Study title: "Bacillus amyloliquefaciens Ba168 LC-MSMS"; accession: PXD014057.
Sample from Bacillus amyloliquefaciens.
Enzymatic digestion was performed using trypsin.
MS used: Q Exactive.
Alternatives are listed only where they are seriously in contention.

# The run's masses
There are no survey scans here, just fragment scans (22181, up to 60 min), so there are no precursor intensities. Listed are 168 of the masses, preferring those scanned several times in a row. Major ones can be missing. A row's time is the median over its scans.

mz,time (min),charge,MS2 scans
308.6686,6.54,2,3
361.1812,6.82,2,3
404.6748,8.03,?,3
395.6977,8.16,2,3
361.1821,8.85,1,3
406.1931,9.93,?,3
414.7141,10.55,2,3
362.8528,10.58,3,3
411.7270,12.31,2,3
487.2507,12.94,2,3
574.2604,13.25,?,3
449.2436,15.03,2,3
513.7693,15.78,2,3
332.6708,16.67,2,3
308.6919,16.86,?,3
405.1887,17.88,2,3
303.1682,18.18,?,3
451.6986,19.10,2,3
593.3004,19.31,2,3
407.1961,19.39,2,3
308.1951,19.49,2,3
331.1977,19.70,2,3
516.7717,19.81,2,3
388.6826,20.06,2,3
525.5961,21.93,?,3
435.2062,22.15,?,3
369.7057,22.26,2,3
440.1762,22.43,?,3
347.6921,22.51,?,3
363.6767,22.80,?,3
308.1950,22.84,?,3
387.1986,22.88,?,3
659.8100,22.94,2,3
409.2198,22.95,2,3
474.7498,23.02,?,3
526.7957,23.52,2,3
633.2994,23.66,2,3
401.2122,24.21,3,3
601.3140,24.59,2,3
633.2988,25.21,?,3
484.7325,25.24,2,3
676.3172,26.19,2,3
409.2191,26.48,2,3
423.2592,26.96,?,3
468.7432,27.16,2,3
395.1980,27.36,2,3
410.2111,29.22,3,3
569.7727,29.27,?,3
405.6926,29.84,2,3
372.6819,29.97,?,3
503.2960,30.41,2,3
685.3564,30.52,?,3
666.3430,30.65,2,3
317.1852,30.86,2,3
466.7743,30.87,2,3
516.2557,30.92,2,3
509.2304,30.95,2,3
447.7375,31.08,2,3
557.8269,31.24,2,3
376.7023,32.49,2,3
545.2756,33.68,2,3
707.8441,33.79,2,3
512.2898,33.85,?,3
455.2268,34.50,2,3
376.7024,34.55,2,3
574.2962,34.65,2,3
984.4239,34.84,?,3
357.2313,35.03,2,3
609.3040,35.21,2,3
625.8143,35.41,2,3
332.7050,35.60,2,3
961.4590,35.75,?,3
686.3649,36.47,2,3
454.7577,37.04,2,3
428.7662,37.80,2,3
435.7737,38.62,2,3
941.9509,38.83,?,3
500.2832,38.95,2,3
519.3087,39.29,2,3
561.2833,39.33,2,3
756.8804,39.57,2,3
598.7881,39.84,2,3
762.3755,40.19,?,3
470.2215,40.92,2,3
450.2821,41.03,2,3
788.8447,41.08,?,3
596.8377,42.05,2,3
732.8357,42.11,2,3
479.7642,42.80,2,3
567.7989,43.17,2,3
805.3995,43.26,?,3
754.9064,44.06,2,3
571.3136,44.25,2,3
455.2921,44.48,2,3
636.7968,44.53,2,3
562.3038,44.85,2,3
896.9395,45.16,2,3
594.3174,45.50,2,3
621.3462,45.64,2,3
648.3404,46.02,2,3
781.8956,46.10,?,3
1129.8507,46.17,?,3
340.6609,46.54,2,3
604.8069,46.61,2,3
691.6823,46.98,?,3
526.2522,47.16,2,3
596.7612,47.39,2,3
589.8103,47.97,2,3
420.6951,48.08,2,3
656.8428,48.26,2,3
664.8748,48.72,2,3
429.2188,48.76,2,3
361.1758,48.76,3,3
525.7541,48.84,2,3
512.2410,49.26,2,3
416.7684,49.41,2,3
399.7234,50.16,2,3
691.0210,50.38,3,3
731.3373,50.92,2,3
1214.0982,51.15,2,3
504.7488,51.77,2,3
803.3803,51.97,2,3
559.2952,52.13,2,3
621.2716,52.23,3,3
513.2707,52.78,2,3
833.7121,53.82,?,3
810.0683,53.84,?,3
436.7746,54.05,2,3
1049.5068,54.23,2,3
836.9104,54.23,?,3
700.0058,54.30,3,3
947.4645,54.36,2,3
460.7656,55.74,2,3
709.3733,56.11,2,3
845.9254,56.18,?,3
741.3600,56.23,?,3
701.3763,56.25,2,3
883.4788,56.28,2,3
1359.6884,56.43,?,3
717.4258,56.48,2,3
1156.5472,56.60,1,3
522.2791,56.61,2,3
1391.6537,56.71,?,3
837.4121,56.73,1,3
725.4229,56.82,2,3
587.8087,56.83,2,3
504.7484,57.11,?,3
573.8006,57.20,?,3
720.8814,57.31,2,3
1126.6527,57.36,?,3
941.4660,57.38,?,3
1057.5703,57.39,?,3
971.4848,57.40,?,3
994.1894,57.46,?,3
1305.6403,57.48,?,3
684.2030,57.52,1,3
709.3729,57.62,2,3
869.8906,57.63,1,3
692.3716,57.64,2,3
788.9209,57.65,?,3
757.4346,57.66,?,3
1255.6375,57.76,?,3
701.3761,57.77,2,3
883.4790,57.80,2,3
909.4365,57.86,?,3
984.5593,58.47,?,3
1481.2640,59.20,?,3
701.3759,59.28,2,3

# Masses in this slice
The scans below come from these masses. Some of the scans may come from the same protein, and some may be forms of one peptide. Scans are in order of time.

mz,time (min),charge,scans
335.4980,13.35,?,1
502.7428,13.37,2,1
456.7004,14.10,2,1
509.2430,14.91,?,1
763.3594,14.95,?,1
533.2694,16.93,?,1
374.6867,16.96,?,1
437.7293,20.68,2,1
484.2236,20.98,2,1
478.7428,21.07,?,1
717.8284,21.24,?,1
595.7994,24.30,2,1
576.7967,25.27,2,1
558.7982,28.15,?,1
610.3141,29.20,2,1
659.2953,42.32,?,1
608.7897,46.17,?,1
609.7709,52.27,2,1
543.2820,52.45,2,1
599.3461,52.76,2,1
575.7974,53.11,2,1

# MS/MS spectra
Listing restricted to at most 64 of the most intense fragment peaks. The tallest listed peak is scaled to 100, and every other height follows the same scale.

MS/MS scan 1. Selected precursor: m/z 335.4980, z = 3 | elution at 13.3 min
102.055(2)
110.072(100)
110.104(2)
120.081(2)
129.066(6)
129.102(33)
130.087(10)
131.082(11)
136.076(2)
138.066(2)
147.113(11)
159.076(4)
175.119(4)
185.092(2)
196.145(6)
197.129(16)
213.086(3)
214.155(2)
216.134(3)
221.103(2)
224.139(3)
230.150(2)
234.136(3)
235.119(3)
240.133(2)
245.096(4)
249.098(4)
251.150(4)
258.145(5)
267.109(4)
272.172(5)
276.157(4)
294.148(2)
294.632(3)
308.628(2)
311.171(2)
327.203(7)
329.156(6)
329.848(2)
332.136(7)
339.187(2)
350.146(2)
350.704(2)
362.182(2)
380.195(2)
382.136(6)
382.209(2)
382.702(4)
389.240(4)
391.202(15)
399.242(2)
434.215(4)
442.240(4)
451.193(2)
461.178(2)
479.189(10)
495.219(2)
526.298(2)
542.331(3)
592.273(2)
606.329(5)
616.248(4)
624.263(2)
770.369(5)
Putative peptide: HPDEHLEK, confident
Protein: 5-methyltetrahydropteroyltriglutamate--homocysteine methyltransferase (metE, A0AAP4DIA7)
Peaks accounted for:
Imm-E 102.055
Imm-H 110.072
y1-H2O 129.102
y1-NH3 130.087
y1 147.113
int PD-CO 185.092
int PD 213.086
b2 235.119
int EH-H2O 249.098
int HL 251.150
y2-H2O 258.145
int EH 267.109
y2 276.157
b5 2+ 308.628
b3-H2O 332.136
b3 350.146
int EHL-H2O 362.182
int EHL 380.195
int DEH 382.136
y3 389.240
y7 2+ 434.215
a4 451.193
b4-H2O 461.178
b4 479.189
int DEHL 495.219
y4 526.298
int PDEHL 592.273
b5 616.248
y6 770.369

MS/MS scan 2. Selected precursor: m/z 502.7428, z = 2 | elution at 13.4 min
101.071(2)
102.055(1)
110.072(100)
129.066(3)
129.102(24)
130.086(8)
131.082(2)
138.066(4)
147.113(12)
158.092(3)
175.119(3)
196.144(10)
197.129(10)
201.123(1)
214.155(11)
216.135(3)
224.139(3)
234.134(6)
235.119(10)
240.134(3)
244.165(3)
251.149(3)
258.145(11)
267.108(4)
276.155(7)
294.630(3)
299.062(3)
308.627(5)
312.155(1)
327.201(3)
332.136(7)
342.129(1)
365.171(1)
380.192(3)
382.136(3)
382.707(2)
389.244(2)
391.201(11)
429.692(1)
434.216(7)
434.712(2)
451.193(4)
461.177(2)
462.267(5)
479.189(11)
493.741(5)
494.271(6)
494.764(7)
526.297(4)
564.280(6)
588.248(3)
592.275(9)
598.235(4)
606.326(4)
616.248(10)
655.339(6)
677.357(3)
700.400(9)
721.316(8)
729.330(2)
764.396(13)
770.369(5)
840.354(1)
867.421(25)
Same neutral mass as scan 1, at another charge and at about the same time. Shared peaks include that scan's b5, b5 2+, y1, y2, y3, y4, y6 and y7 2+.
Putative peptide: HPDEHLEK, confident
Protein: 5-methyltetrahydropteroyltriglutamate--homocysteine methyltransferase (metE, A0AAP4DIA7)
Peaks accounted for:
Imm-E 102.055
Imm-H 110.072
y1-H2O 129.102
y1-NH3 130.086
y1 147.113
b2 235.119
int HL 251.149
y2-H2O 258.145
int EH 267.108
y2 276.155
b5 2+ 308.627
b3-H2O 332.136
int PDE 342.129
b6 2+ 365.171
int EHL 380.192
int DEH 382.136
y3 389.244
b7 2+ 429.692
y7 2+ 434.216
a4 451.193
b4-H2O 461.177
b4 479.189
p-H2O 2+ 493.741
y4 526.297
int PDEHL 592.275
b5-H2O 598.235
b5 616.248
y5 655.339
int PDEHLE 721.316
b6 729.330
y6 770.369
b7-H2O 840.354
y7 867.421

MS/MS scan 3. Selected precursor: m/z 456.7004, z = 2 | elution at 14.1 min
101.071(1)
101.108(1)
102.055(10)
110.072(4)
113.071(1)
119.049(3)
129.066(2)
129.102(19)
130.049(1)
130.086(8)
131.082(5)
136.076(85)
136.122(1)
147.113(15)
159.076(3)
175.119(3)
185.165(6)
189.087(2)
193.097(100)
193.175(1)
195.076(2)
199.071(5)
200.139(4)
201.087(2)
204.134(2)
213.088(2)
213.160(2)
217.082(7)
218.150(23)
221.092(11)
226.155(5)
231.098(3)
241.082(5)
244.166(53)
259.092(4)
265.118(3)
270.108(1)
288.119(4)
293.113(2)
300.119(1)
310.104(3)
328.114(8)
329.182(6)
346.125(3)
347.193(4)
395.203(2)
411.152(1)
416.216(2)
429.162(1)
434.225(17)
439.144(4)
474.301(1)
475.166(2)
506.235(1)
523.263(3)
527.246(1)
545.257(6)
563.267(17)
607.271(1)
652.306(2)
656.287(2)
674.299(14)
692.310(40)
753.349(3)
Putative peptide: GYEESEAK, confident
Protein: 5-methyltetrahydropteroyltriglutamate--homocysteine methyltransferase (metE, A0AAP4DIA7)
Peaks accounted for:
Imm-K 101.108
Imm-E 102.055
y1-H2O 129.102
y1-NH3 130.086
Imm-Y 136.076
y1 147.113
int ES-CO 189.087
a2 193.097
int ES-H2O 199.071
y2-H2O 200.139
int EA 201.087
int ES 217.082
y2 218.150
b2 221.092
int EE-CO 231.098
int EE-H2O 241.082
int EE 259.092
int YE-CO 265.118
int SEA-H2O 270.108
int SEA 288.119
int YE 293.113
int EES-H2O 328.114
y3-H2O 329.182
int EES 346.125
y3 347.193
y4-H2O 416.216
y4 434.225
int EESE 475.166
y5-H2O 545.257
y5 563.267
y6-H2O 674.299
y6 692.310

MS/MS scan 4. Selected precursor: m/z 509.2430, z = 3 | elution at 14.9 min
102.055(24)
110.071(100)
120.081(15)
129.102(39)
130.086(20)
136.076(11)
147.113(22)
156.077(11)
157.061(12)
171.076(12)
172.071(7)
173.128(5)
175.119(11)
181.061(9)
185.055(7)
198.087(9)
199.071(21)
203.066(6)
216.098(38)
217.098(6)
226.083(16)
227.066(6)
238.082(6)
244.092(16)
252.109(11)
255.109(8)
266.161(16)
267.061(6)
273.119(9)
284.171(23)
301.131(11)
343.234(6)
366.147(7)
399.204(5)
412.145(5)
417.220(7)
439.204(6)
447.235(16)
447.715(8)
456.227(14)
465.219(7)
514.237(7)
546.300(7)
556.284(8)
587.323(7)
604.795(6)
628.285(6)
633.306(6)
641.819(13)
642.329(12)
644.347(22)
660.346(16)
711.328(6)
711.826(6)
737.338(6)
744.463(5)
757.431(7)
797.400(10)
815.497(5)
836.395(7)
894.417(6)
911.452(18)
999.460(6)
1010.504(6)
Putative peptide: NEGNTVNHNVYHK, confident
Protein: Right-handed parallel beta-helix repeat-containing protein (PV946_05710, A0AAP3YDK3)
Peaks accounted for:
Imm-E 102.055
Imm-H 110.071
y1-H2O 129.102
y1-NH3 130.086
Imm-Y 136.076
y1 147.113
int GN 172.071
a2 216.098
b2-H2O 226.083
b2-NH3 227.066
b2 244.092
int NH 252.109
y2-H2O 266.161
a3 273.119
y2 284.171
int YH 301.131
y6 2+ 399.204
y3 447.235
y7-NH3 2+ 447.715
y7 2+ 456.227
int VNHN 465.219
int HNVY 514.237
y4 546.300
y9 2+ 556.284
y10-NH3 2+ 604.795
y11-NH3 2+ 633.306
y11 2+ 641.819
y5 660.346
y6 797.400
y7-NH3 894.417
y7 911.452
y8 1010.504

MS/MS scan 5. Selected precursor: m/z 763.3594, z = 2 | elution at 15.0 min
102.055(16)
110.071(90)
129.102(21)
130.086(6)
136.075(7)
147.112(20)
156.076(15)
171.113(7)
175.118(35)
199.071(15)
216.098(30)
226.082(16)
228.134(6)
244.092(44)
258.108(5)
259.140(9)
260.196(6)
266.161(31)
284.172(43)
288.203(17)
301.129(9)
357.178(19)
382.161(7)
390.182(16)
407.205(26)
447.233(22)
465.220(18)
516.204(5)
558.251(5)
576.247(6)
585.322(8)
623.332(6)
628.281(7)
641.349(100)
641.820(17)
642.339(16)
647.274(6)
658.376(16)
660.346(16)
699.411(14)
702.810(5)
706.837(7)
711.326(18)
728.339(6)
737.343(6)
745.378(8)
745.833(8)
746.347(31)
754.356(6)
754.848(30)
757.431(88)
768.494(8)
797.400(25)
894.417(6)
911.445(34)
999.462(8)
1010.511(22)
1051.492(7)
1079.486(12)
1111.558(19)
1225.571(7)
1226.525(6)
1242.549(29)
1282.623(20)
The same neutral mass as scan 4, in a different charge state and at about the same time. The peaks in common include that scan's y1, y2, y3, y5, y6, y7, y8 and y11 2+.
Putative peptide: NEGNTVNHNVYHK, confident
Protein: Right-handed parallel beta-helix repeat-containing protein (PV946_05710, A0AAP3YDK3)
Peaks accounted for:
Imm-E 102.055
Imm-H 110.071
y1-H2O 129.102
y1-NH3 130.086
Imm-Y 136.075
y1 147.112
a2 216.098
b2-H2O 226.082
b2 244.092
y2-H2O 266.161
y2 284.172
int YH 301.129
y3 447.233
int VNHN 465.220
b5 516.204
y11 2+ 641.820
y5 660.346
p-H2O 2+ 754.356
p-NH3 2+ 754.848
y6 797.400
y7-NH3 894.417
y7 911.445
y8 1010.511
a10 1051.492
b10 1079.486
y9 1111.558
b11 1242.549
y11 1282.623

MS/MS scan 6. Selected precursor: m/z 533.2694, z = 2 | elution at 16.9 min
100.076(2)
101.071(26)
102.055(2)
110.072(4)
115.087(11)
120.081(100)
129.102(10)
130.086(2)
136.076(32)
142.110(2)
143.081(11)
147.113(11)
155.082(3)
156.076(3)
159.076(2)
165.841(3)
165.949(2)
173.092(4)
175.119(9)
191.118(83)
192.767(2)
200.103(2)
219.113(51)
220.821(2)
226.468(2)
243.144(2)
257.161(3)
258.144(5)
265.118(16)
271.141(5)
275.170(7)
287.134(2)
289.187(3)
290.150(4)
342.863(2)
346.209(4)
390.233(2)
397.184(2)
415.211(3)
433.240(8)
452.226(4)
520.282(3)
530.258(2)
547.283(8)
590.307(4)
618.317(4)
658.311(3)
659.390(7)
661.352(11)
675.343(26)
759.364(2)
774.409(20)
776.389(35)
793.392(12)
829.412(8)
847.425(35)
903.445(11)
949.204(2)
Putative peptide: AFATGANSAQK, confident
Protein: 5-methyltetrahydropteroyltriglutamate--homocysteine methyltransferase (metE, A0AAP4DIA7)
Peaks accounted for:
Imm-Q 101.071
Imm-F 120.081
y1-H2O 129.102
y1-NH3 130.086
y1 147.113
int AT-H2O 155.082
int TG 159.076
int AT 173.092
a2 191.118
int AQ 200.103
b2 219.113
y2-H2O 257.161
y2-NH3 258.144
y2 275.170
int SAQ 287.134
b3 290.150
y3 346.209
y9-H2O 2+ 415.211
y4 433.240
y5-NH3 530.258
y5 547.283
y6 618.317
y7-NH3 658.311
y7 675.343
y8-NH3 759.364
y8 776.389
y9-H2O 829.412
y9 847.425

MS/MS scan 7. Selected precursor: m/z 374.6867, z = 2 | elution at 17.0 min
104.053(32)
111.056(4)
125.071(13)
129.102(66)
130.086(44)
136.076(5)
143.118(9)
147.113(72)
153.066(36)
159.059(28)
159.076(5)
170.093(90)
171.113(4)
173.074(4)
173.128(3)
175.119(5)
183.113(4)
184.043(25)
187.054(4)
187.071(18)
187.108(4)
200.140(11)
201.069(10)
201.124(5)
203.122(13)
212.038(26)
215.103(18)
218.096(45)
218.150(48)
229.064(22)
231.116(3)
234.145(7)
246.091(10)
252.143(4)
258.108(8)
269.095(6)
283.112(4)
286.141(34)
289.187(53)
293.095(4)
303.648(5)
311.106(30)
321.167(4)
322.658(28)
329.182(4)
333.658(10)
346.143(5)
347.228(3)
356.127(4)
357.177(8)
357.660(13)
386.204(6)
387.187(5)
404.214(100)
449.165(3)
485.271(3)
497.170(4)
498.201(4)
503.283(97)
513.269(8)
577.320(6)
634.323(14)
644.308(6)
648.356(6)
Putative peptide: NMVDAAK, confident
Protein: 5-methyltetrahydropteroyltriglutamate--homocysteine methyltransferase (metE, A0AAP4DIA7)
Peaks accounted for:
Imm-M 104.053
y1-H2O 129.102
y1-NH3 130.086
y1 147.113
int DA-CO 159.076
int DA 187.071
int VD-CO 187.108
y2-H2O 200.140
y2-NH3 201.124
int MV-CO 203.122
int VD 215.103
a2 218.096
y2 218.150
b2-NH3 229.064
int MV 231.116
b2 246.091
y5 2+ 252.143
int DAA 258.108
int VDA 286.141
y3 289.187
int MVD 346.143
int VDAA 357.177
y4-H2O 386.204
y4-NH3 387.187
y4 404.214
y5-H2O 485.271
y5 503.283
y6 634.323

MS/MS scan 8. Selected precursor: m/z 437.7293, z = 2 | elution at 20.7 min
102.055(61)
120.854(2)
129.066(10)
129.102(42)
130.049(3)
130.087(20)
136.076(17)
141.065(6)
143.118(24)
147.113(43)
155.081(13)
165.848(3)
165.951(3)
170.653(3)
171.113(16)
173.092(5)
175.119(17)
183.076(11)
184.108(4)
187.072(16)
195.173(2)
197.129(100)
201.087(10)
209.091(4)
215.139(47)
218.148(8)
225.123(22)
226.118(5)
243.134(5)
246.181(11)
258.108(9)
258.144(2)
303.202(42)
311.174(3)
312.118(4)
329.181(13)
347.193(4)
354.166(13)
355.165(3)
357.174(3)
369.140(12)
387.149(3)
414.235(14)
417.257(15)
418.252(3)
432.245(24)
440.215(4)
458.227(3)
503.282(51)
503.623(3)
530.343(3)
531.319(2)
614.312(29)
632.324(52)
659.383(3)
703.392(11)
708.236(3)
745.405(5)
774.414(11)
Putative peptide: ELEAEGVK, confident
Protein: 5-methyltetrahydropteroyltriglutamate--homocysteine methyltransferase (metE, A0AAP4DIA7)
Peaks accounted for:
a1 102.055
y1-H2O 129.102
y1-NH3 130.087
y1 147.113
int EA-CO 173.092
int EA-H2O 183.076
int EG 187.072
int EA 201.087
a2 215.139
b2-H2O 225.123
b2 243.134
y2 246.181
int AEG 258.108
y3 303.202
b3-H2O 354.166
int AEGV 357.174
int EAEG 387.149
y4-H2O 414.235
y4 432.245
y5 503.282
y6-H2O 614.312
y6 632.324
y7 745.405
Looks chimeric with: NKYEDEINKR (3+, m/z 436.89): y1 175.119, y3 417.257, y4 530.343, y5 659.383, y6 774.414

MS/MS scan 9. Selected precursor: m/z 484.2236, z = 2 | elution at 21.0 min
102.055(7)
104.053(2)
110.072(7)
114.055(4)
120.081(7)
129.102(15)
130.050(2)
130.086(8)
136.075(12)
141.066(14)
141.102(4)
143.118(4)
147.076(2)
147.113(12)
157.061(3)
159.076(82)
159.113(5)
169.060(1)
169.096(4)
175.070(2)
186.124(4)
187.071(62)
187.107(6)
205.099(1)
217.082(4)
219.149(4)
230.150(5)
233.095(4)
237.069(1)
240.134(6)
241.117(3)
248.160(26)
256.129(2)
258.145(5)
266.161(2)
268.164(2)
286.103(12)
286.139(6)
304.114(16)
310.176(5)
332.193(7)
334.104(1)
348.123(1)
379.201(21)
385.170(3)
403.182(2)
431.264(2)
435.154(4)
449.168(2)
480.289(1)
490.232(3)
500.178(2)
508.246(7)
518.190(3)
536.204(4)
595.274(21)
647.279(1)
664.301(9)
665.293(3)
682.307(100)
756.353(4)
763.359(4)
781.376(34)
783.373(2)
Putative peptide: DAVSSEMTK, confident
Protein: 5-methyltetrahydropteroyltriglutamate--homocysteine methyltransferase (metE, A0AAP4DIA7)
Peaks accounted for:
Imm-E 102.055
Imm-M 104.053
y1-H2O 129.102
y1-NH3 130.086
int SS-CO 147.076
y1 147.113
int SS-H2O 157.061
a2 159.076
int VS-CO 159.113
b2-H2O 169.060
int VS-H2O 169.096
int SS 175.070
b2 187.071
int VS 187.107
int MT-CO 205.099
int SE 217.082
y2-H2O 230.150
int MT 233.095
y2 248.160
a3 258.145
int SSE-H2O 286.103
b3 286.139
int SSE 304.114
int SEM 348.123
y3 379.201
int VSSE 403.182
int SSEM 435.154
int SEMT 449.168
y4-H2O 490.232
y4 508.246
y5 595.274
y6-H2O 664.301
y6 682.307
y7-H2O 763.359
y7 781.376

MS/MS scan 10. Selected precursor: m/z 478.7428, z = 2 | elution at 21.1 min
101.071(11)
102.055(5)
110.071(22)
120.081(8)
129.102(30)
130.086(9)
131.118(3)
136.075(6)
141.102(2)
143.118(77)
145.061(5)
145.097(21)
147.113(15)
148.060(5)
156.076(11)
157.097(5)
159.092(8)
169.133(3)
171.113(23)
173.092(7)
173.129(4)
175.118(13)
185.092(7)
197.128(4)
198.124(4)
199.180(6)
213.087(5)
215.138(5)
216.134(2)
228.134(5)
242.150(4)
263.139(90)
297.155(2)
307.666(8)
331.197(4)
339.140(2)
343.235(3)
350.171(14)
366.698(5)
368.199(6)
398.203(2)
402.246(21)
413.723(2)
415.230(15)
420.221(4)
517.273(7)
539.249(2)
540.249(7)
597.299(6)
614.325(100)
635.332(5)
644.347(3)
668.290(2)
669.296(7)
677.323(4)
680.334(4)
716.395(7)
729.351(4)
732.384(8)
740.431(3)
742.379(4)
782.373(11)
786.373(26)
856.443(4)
Putative peptide: AVGDPDINR, confident
Protein: DUF1641 domain-containing protein (PV946_03115, A0AAP4DH24)
Peaks accounted for:
int VG-CO 129.102
a2 143.118
int VG 157.097
b2 171.113
y1 175.118
int DP-CO 185.092
int DP 213.087
b3 228.134
y5 2+ 307.666
y3 402.246
y4 517.273
y5-NH3 597.299
y5 614.325
y6 729.351
b8 782.373
y7 786.373

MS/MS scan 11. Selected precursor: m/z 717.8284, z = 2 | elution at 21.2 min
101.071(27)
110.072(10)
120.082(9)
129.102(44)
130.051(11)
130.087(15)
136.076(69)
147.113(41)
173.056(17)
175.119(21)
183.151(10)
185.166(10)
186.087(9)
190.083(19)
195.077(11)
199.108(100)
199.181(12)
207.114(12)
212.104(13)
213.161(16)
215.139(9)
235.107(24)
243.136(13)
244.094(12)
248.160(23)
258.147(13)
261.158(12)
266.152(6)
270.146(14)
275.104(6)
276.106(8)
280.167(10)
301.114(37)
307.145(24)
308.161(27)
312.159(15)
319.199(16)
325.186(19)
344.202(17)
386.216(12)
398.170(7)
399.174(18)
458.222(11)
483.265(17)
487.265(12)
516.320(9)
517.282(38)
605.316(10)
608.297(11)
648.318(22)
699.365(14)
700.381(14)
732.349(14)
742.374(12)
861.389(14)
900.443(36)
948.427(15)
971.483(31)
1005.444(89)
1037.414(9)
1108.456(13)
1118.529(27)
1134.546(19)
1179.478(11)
Putative peptide: DGQYAGTHDITEK, confident
Protein: 3-isopropylmalate dehydrogenase (leuB, A0AAP3YBW2)
Peaks accounted for:
Imm-Q 101.071
Imm-H 110.072
y1-H2O 129.102
y1-NH3 130.087
Imm-Y 136.076
y1 147.113
b2 173.056
y2-H2O 258.147
b3 301.114
y5 605.316
y6 742.374
y8 900.443
y9 971.483
y10 1134.546

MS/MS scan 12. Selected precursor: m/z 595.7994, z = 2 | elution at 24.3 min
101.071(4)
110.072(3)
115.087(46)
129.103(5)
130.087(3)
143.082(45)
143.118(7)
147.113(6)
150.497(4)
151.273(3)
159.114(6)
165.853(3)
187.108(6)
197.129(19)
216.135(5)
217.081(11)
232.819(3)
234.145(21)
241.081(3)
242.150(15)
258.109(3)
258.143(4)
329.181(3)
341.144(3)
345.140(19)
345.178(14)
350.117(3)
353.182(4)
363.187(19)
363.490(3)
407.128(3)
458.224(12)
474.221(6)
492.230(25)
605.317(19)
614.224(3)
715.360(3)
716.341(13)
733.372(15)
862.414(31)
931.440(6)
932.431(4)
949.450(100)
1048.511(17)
Putative peptide: AAVSEQIEESK, confident
Protein: 5-methyltetrahydropteroyltriglutamate--homocysteine methyltransferase (metE, A0AAP4DIA7)
Peaks accounted for:
Imm-Q 101.071
a2 115.087
y1-H2O 129.103
y1-NH3 130.087
b2 143.082
y1 147.113
int VS-CO 159.114
int VS 187.108
y2-H2O 216.135
int SE 217.081
y2 234.145
b3 242.150
int EQ 258.109
int AVS 258.143
b4 329.181
int SEQ 345.140
y3-H2O 345.178
y3 363.187
b5 458.224
y4-H2O 474.221
y4 492.230
y5 605.317
y6-H2O 715.360
y6-NH3 716.341
y6 733.372
y7 862.414
y8-H2O 931.440
y8-NH3 932.431
y8 949.450
y9 1048.511

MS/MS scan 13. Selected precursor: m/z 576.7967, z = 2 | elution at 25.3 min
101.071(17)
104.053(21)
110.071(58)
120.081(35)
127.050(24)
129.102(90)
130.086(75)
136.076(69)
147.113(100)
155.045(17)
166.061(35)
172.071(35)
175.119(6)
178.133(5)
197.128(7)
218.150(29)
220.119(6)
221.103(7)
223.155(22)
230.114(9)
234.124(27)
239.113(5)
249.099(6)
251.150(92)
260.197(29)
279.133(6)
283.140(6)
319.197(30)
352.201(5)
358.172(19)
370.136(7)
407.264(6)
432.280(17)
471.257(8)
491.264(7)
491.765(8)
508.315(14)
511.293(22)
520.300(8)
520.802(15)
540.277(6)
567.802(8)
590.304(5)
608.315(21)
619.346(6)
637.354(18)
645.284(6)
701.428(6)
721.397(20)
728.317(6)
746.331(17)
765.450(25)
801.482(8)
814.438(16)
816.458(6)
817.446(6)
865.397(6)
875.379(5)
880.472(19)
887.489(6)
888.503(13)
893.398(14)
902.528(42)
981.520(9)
Putative peptide: GNTDKETFLK, confident
Protein: 5-methyltetrahydropteroyltriglutamate--homocysteine methyltransferase (metE, A0AAP4DIA7)
Peaks accounted for:
Imm-F 120.081
y1-H2O 129.102
y1-NH3 130.086
y1 147.113
b2-NH3 155.045
b2 172.071
y2 260.197
b4-H2O 370.136
y3 407.264
y8 2+ 491.264
y8 2+ isotope 491.765
y4 508.315
y5-H2O 619.346
y5 637.354
b6 645.284
b7-H2O 728.317
b7 746.331
y6 765.450
a8 865.397
b8-H2O 875.379
y7 880.472
b8 893.398
y8 981.520
Looks chimeric with: LHTQQIITAK (2+, m/z 576.84): y2 218.150, b2 251.150, y3 319.197, y4 432.280, b5 608.315, b6 721.397, y7 801.482, y8 902.528

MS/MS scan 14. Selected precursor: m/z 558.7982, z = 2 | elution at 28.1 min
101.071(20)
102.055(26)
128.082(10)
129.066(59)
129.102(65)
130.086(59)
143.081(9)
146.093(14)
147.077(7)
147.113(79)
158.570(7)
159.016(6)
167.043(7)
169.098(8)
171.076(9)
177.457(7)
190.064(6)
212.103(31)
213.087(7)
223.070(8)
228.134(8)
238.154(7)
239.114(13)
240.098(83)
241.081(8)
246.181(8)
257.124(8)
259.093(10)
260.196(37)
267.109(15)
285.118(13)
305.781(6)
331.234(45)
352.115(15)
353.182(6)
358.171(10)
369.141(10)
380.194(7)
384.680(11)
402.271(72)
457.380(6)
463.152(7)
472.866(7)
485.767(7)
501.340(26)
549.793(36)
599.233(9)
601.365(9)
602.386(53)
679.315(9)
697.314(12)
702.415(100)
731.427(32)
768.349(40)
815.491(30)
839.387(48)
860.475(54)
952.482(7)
Putative peptide: QQEETVAALK, confident
Protein: 5-methyltetrahydropteroyltriglutamate--homocysteine methyltransferase (metE, A0AAP4DIA7)
Peaks accounted for:
a1 101.071
Imm-E 102.055
y1-H2O 129.102
y1-NH3 130.086
int AA 143.081
y1 147.113
b2-H2O 239.114
b2-NH3 240.098
int EE-H2O 241.081
b2 257.124
int EE 259.093
y2 260.196
y3 331.234
a3 358.171
b3-NH3 369.141
y4 402.271
y9-H2O 2+ 485.767
y5 501.340
p-H2O 2+ 549.793
b5-NH3 599.233
y6 602.386
b6-H2O 697.314
y7 731.427
b7-H2O 768.349
b8-H2O 839.387
y8 860.475
b9-H2O 952.482

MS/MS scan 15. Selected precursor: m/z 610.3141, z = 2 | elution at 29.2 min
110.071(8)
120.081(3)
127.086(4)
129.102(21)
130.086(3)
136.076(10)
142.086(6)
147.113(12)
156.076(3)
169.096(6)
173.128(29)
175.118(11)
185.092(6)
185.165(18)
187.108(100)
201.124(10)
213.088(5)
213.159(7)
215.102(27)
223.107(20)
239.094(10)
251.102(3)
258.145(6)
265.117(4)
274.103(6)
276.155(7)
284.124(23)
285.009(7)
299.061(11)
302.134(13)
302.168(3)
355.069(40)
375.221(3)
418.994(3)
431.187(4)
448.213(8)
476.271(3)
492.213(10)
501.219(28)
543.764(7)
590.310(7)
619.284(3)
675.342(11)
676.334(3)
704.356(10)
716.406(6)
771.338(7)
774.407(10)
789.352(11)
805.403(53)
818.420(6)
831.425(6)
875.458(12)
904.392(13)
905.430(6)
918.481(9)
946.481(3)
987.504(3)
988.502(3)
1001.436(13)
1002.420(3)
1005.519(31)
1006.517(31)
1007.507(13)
Putative peptide: DVSITNNTVEK, confident
Protein: Right-handed parallel beta-helix repeat-containing protein (PV946_05710, A0AAP3YDK3)
Peaks accounted for:
y1-H2O 129.102
y1-NH3 130.086
y1 147.113
int SI-CO 173.128
a2 187.108
int SI 201.124
b2 215.102
y2-H2O 258.145
y2 276.155
b3-H2O 284.124
b3 302.134
int SIT 302.168
y3 375.221
int TNNT 431.187
y4 476.271
y5 590.310
y6 704.356
y7 805.403
y8 918.481
y9-H2O 987.504
y9-H2O isotope 988.502
y9 1005.519
y9 isotope 1006.517

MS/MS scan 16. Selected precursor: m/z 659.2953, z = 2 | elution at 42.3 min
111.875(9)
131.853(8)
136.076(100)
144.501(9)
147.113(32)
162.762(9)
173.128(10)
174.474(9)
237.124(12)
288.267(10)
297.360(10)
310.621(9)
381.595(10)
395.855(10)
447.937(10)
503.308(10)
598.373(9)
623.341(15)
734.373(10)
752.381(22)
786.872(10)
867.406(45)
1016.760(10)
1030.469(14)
Putative peptide: EGTYDETFEVK, confident
Protein: Right-handed parallel beta-helix repeat-containing protein (PV946_05710, A0AAP3YDK3)
Peaks accounted for:
Imm-Y 136.076
y1 147.113
y5 623.341
y6-H2O 734.373
y6 752.381
y7 867.406
y8 1030.469

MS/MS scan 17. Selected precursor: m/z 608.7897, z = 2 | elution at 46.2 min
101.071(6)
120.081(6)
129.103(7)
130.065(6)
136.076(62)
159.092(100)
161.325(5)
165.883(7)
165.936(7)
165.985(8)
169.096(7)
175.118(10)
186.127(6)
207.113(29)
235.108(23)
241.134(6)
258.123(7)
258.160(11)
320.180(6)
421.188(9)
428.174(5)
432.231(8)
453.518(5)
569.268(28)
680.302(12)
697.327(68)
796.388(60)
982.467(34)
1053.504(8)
Putative peptide: YAWVQSYGSR, confident
Protein: 5-methyltetrahydropteroyltriglutamate--homocysteine methyltransferase (metE, A0AAP4DIA7)
Peaks accounted for:
Imm-Q 101.071
Imm-Y 136.076
Imm-W 159.092
y1 175.118
a2 207.113
b2 235.108
int AW 258.123
b3 421.188
y5 569.268
y6-NH3 680.302
y6 697.327
y7 796.388
y8 982.467
y9 1053.504

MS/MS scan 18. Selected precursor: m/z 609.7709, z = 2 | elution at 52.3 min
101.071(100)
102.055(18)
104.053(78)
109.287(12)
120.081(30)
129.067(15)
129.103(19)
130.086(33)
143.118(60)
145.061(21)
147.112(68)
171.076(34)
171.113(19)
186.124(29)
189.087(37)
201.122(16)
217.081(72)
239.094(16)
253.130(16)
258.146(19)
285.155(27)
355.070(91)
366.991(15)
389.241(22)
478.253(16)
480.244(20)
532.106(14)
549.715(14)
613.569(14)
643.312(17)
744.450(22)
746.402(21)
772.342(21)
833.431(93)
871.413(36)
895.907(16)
Putative peptide: TDMVEYFGEK, confident
Protein: 5-methyltetrahydropteroyltriglutamate--homocysteine methyltransferase (metE, A0AAP4DIA7)
Peaks accounted for:
Imm-E 102.055
Imm-M 104.053
Imm-F 120.081
y1-H2O 129.103
y1-NH3 130.086
y1 147.112
a2 189.087
b2 217.081
y2-H2O 258.146
y4 480.244
y5 643.312
y6 772.342
y7 871.413

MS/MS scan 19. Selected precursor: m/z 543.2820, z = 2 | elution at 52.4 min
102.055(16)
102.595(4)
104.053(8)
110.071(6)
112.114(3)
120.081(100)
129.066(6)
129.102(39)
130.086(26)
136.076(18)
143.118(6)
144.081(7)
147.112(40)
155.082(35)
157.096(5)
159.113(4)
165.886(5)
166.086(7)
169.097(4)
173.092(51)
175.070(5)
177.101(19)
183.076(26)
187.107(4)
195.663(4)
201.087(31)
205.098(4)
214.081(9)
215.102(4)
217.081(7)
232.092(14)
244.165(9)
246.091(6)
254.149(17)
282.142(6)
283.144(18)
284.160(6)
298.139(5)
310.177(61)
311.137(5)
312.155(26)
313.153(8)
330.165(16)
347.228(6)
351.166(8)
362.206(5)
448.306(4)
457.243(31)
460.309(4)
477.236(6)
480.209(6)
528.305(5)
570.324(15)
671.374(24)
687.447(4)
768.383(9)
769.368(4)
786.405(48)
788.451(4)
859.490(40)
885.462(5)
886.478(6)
Putative peptide: EAVDTLFYK, confident
Protein: 3-isopropylmalate dehydrogenase (leuB, A0AAP3YBW2)
Peaks accounted for:
a1 102.055
Imm-F 120.081
y1-H2O 129.102
y1-NH3 130.086
Imm-Y 136.076
y1 147.112
a2 173.092
b2-H2O 183.076
int VD-CO 187.107
b2 201.087
int VD 215.102
int DT 217.081
b3-H2O 282.142
int FY-CO 283.144
y2 310.177
int FY 311.137
int DTL-H2O 312.155
int DTL 330.165
int TLF 362.206
y3 457.243
int DTLF 477.236
y4 570.324
y5 671.374
y6-H2O 768.383
y6-NH3 769.368
y6 786.405
y7 885.462

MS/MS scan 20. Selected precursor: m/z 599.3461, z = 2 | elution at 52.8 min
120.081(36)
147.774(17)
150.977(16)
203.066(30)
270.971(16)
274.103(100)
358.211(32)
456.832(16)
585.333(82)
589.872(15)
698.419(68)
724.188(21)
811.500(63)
Putative peptide: SDAILLGAVGGPK, confident
Protein: 3-isopropylmalate dehydrogenase (leuB, A0AAP3YBW2)
Peaks accounted for:
b2 203.066
b3 274.103
y4 358.211
y7 585.333
y8 698.419
y9 811.500

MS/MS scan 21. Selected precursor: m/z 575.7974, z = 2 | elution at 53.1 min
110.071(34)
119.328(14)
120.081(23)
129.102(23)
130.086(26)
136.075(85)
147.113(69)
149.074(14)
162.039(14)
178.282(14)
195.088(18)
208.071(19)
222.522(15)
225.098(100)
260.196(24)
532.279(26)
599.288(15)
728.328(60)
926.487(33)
Putative peptide: SHGGFLEYLK, confident
Protein: 5-methyltetrahydropteroyltriglutamate--homocysteine methyltransferase (metE, A0AAP4DIA7)
Peaks accounted for:
Imm-H 110.071
Imm-F 120.081
y1-H2O 129.102
y1-NH3 130.086
Imm-Y 136.075
y1 147.113
int HG 195.088
b2 225.098
y2 260.196
y9 2+ 532.279
b6 599.288
b7 728.328
y8 926.487

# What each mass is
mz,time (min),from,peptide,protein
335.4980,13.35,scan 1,HPDEHLEK,metE
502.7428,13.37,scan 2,HPDEHLEK,metE
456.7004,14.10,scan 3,GYEESEAK,metE
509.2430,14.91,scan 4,NEGNTVNHNVYHK,Right-handed parallel beta-helix repeat-containing protein (A0AAP3YDK3)
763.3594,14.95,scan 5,NEGNTVNHNVYHK,Right-handed parallel beta-helix repeat-containing protein (A0AAP3YDK3)
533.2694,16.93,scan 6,AFATGANSAQK,metE
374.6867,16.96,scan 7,NMVDAAK,metE
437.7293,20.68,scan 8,ELEAEGVK,metE
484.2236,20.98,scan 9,DAVSSEMTK,metE
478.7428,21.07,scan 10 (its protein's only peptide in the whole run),AVGDPDINR,DUF1641 domain-containing protein (A0AAP4DH24) (rests on one peptide)
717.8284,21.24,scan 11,DGQYAGTHDITEK,leuB
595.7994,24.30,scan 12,AAVSEQIEESK,metE
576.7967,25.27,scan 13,GNTDKETFLK,metE
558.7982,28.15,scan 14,QQEETVAALK,metE
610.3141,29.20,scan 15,DVSITNNTVEK,Right-handed parallel beta-helix repeat-containing protein (A0AAP3YDK3)
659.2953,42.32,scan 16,EGTYDETFEVK,Right-handed parallel beta-helix repeat-containing protein (A0AAP3YDK3)
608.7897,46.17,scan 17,YAWVQSYGSR,metE
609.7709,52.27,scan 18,TDMVEYFGEK,metE
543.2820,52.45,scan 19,EAVDTLFYK,leuB
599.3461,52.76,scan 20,SDAILLGAVGGPK,leuB
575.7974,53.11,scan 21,SHGGFLEYLK,metE

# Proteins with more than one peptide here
- Scans 1, 2, 3, 6, 7, 8, 9, 12, 13, 14, 17, 18 and 21: 12 peptides of 5-methyltetrahydropteroyltriglutamate--homocysteine methyltransferase (metE, A0AAP4DIA7). These scans cover residues 30-39, 104-112, 169-176, 192-199, 334-341, 369-379, 387-397, 492-501, 510-519, 673-682 and 736-752 of its 762 residues.
- Scans 4, 5, 15 and 16: 3 peptides of Right-handed parallel beta-helix repeat-containing protein (PV946_05710, A0AAP3YDK3). These scans cover residues 74-84, 191-201 and 397-409 of its 468 residues.
- Scans 11, 19 and 20: 3 peptides of 3-isopropylmalate dehydrogenase (leuB, A0AAP3YBW2). These scans cover residues 66-78, 157-165 and 339-351 of its 365 residues.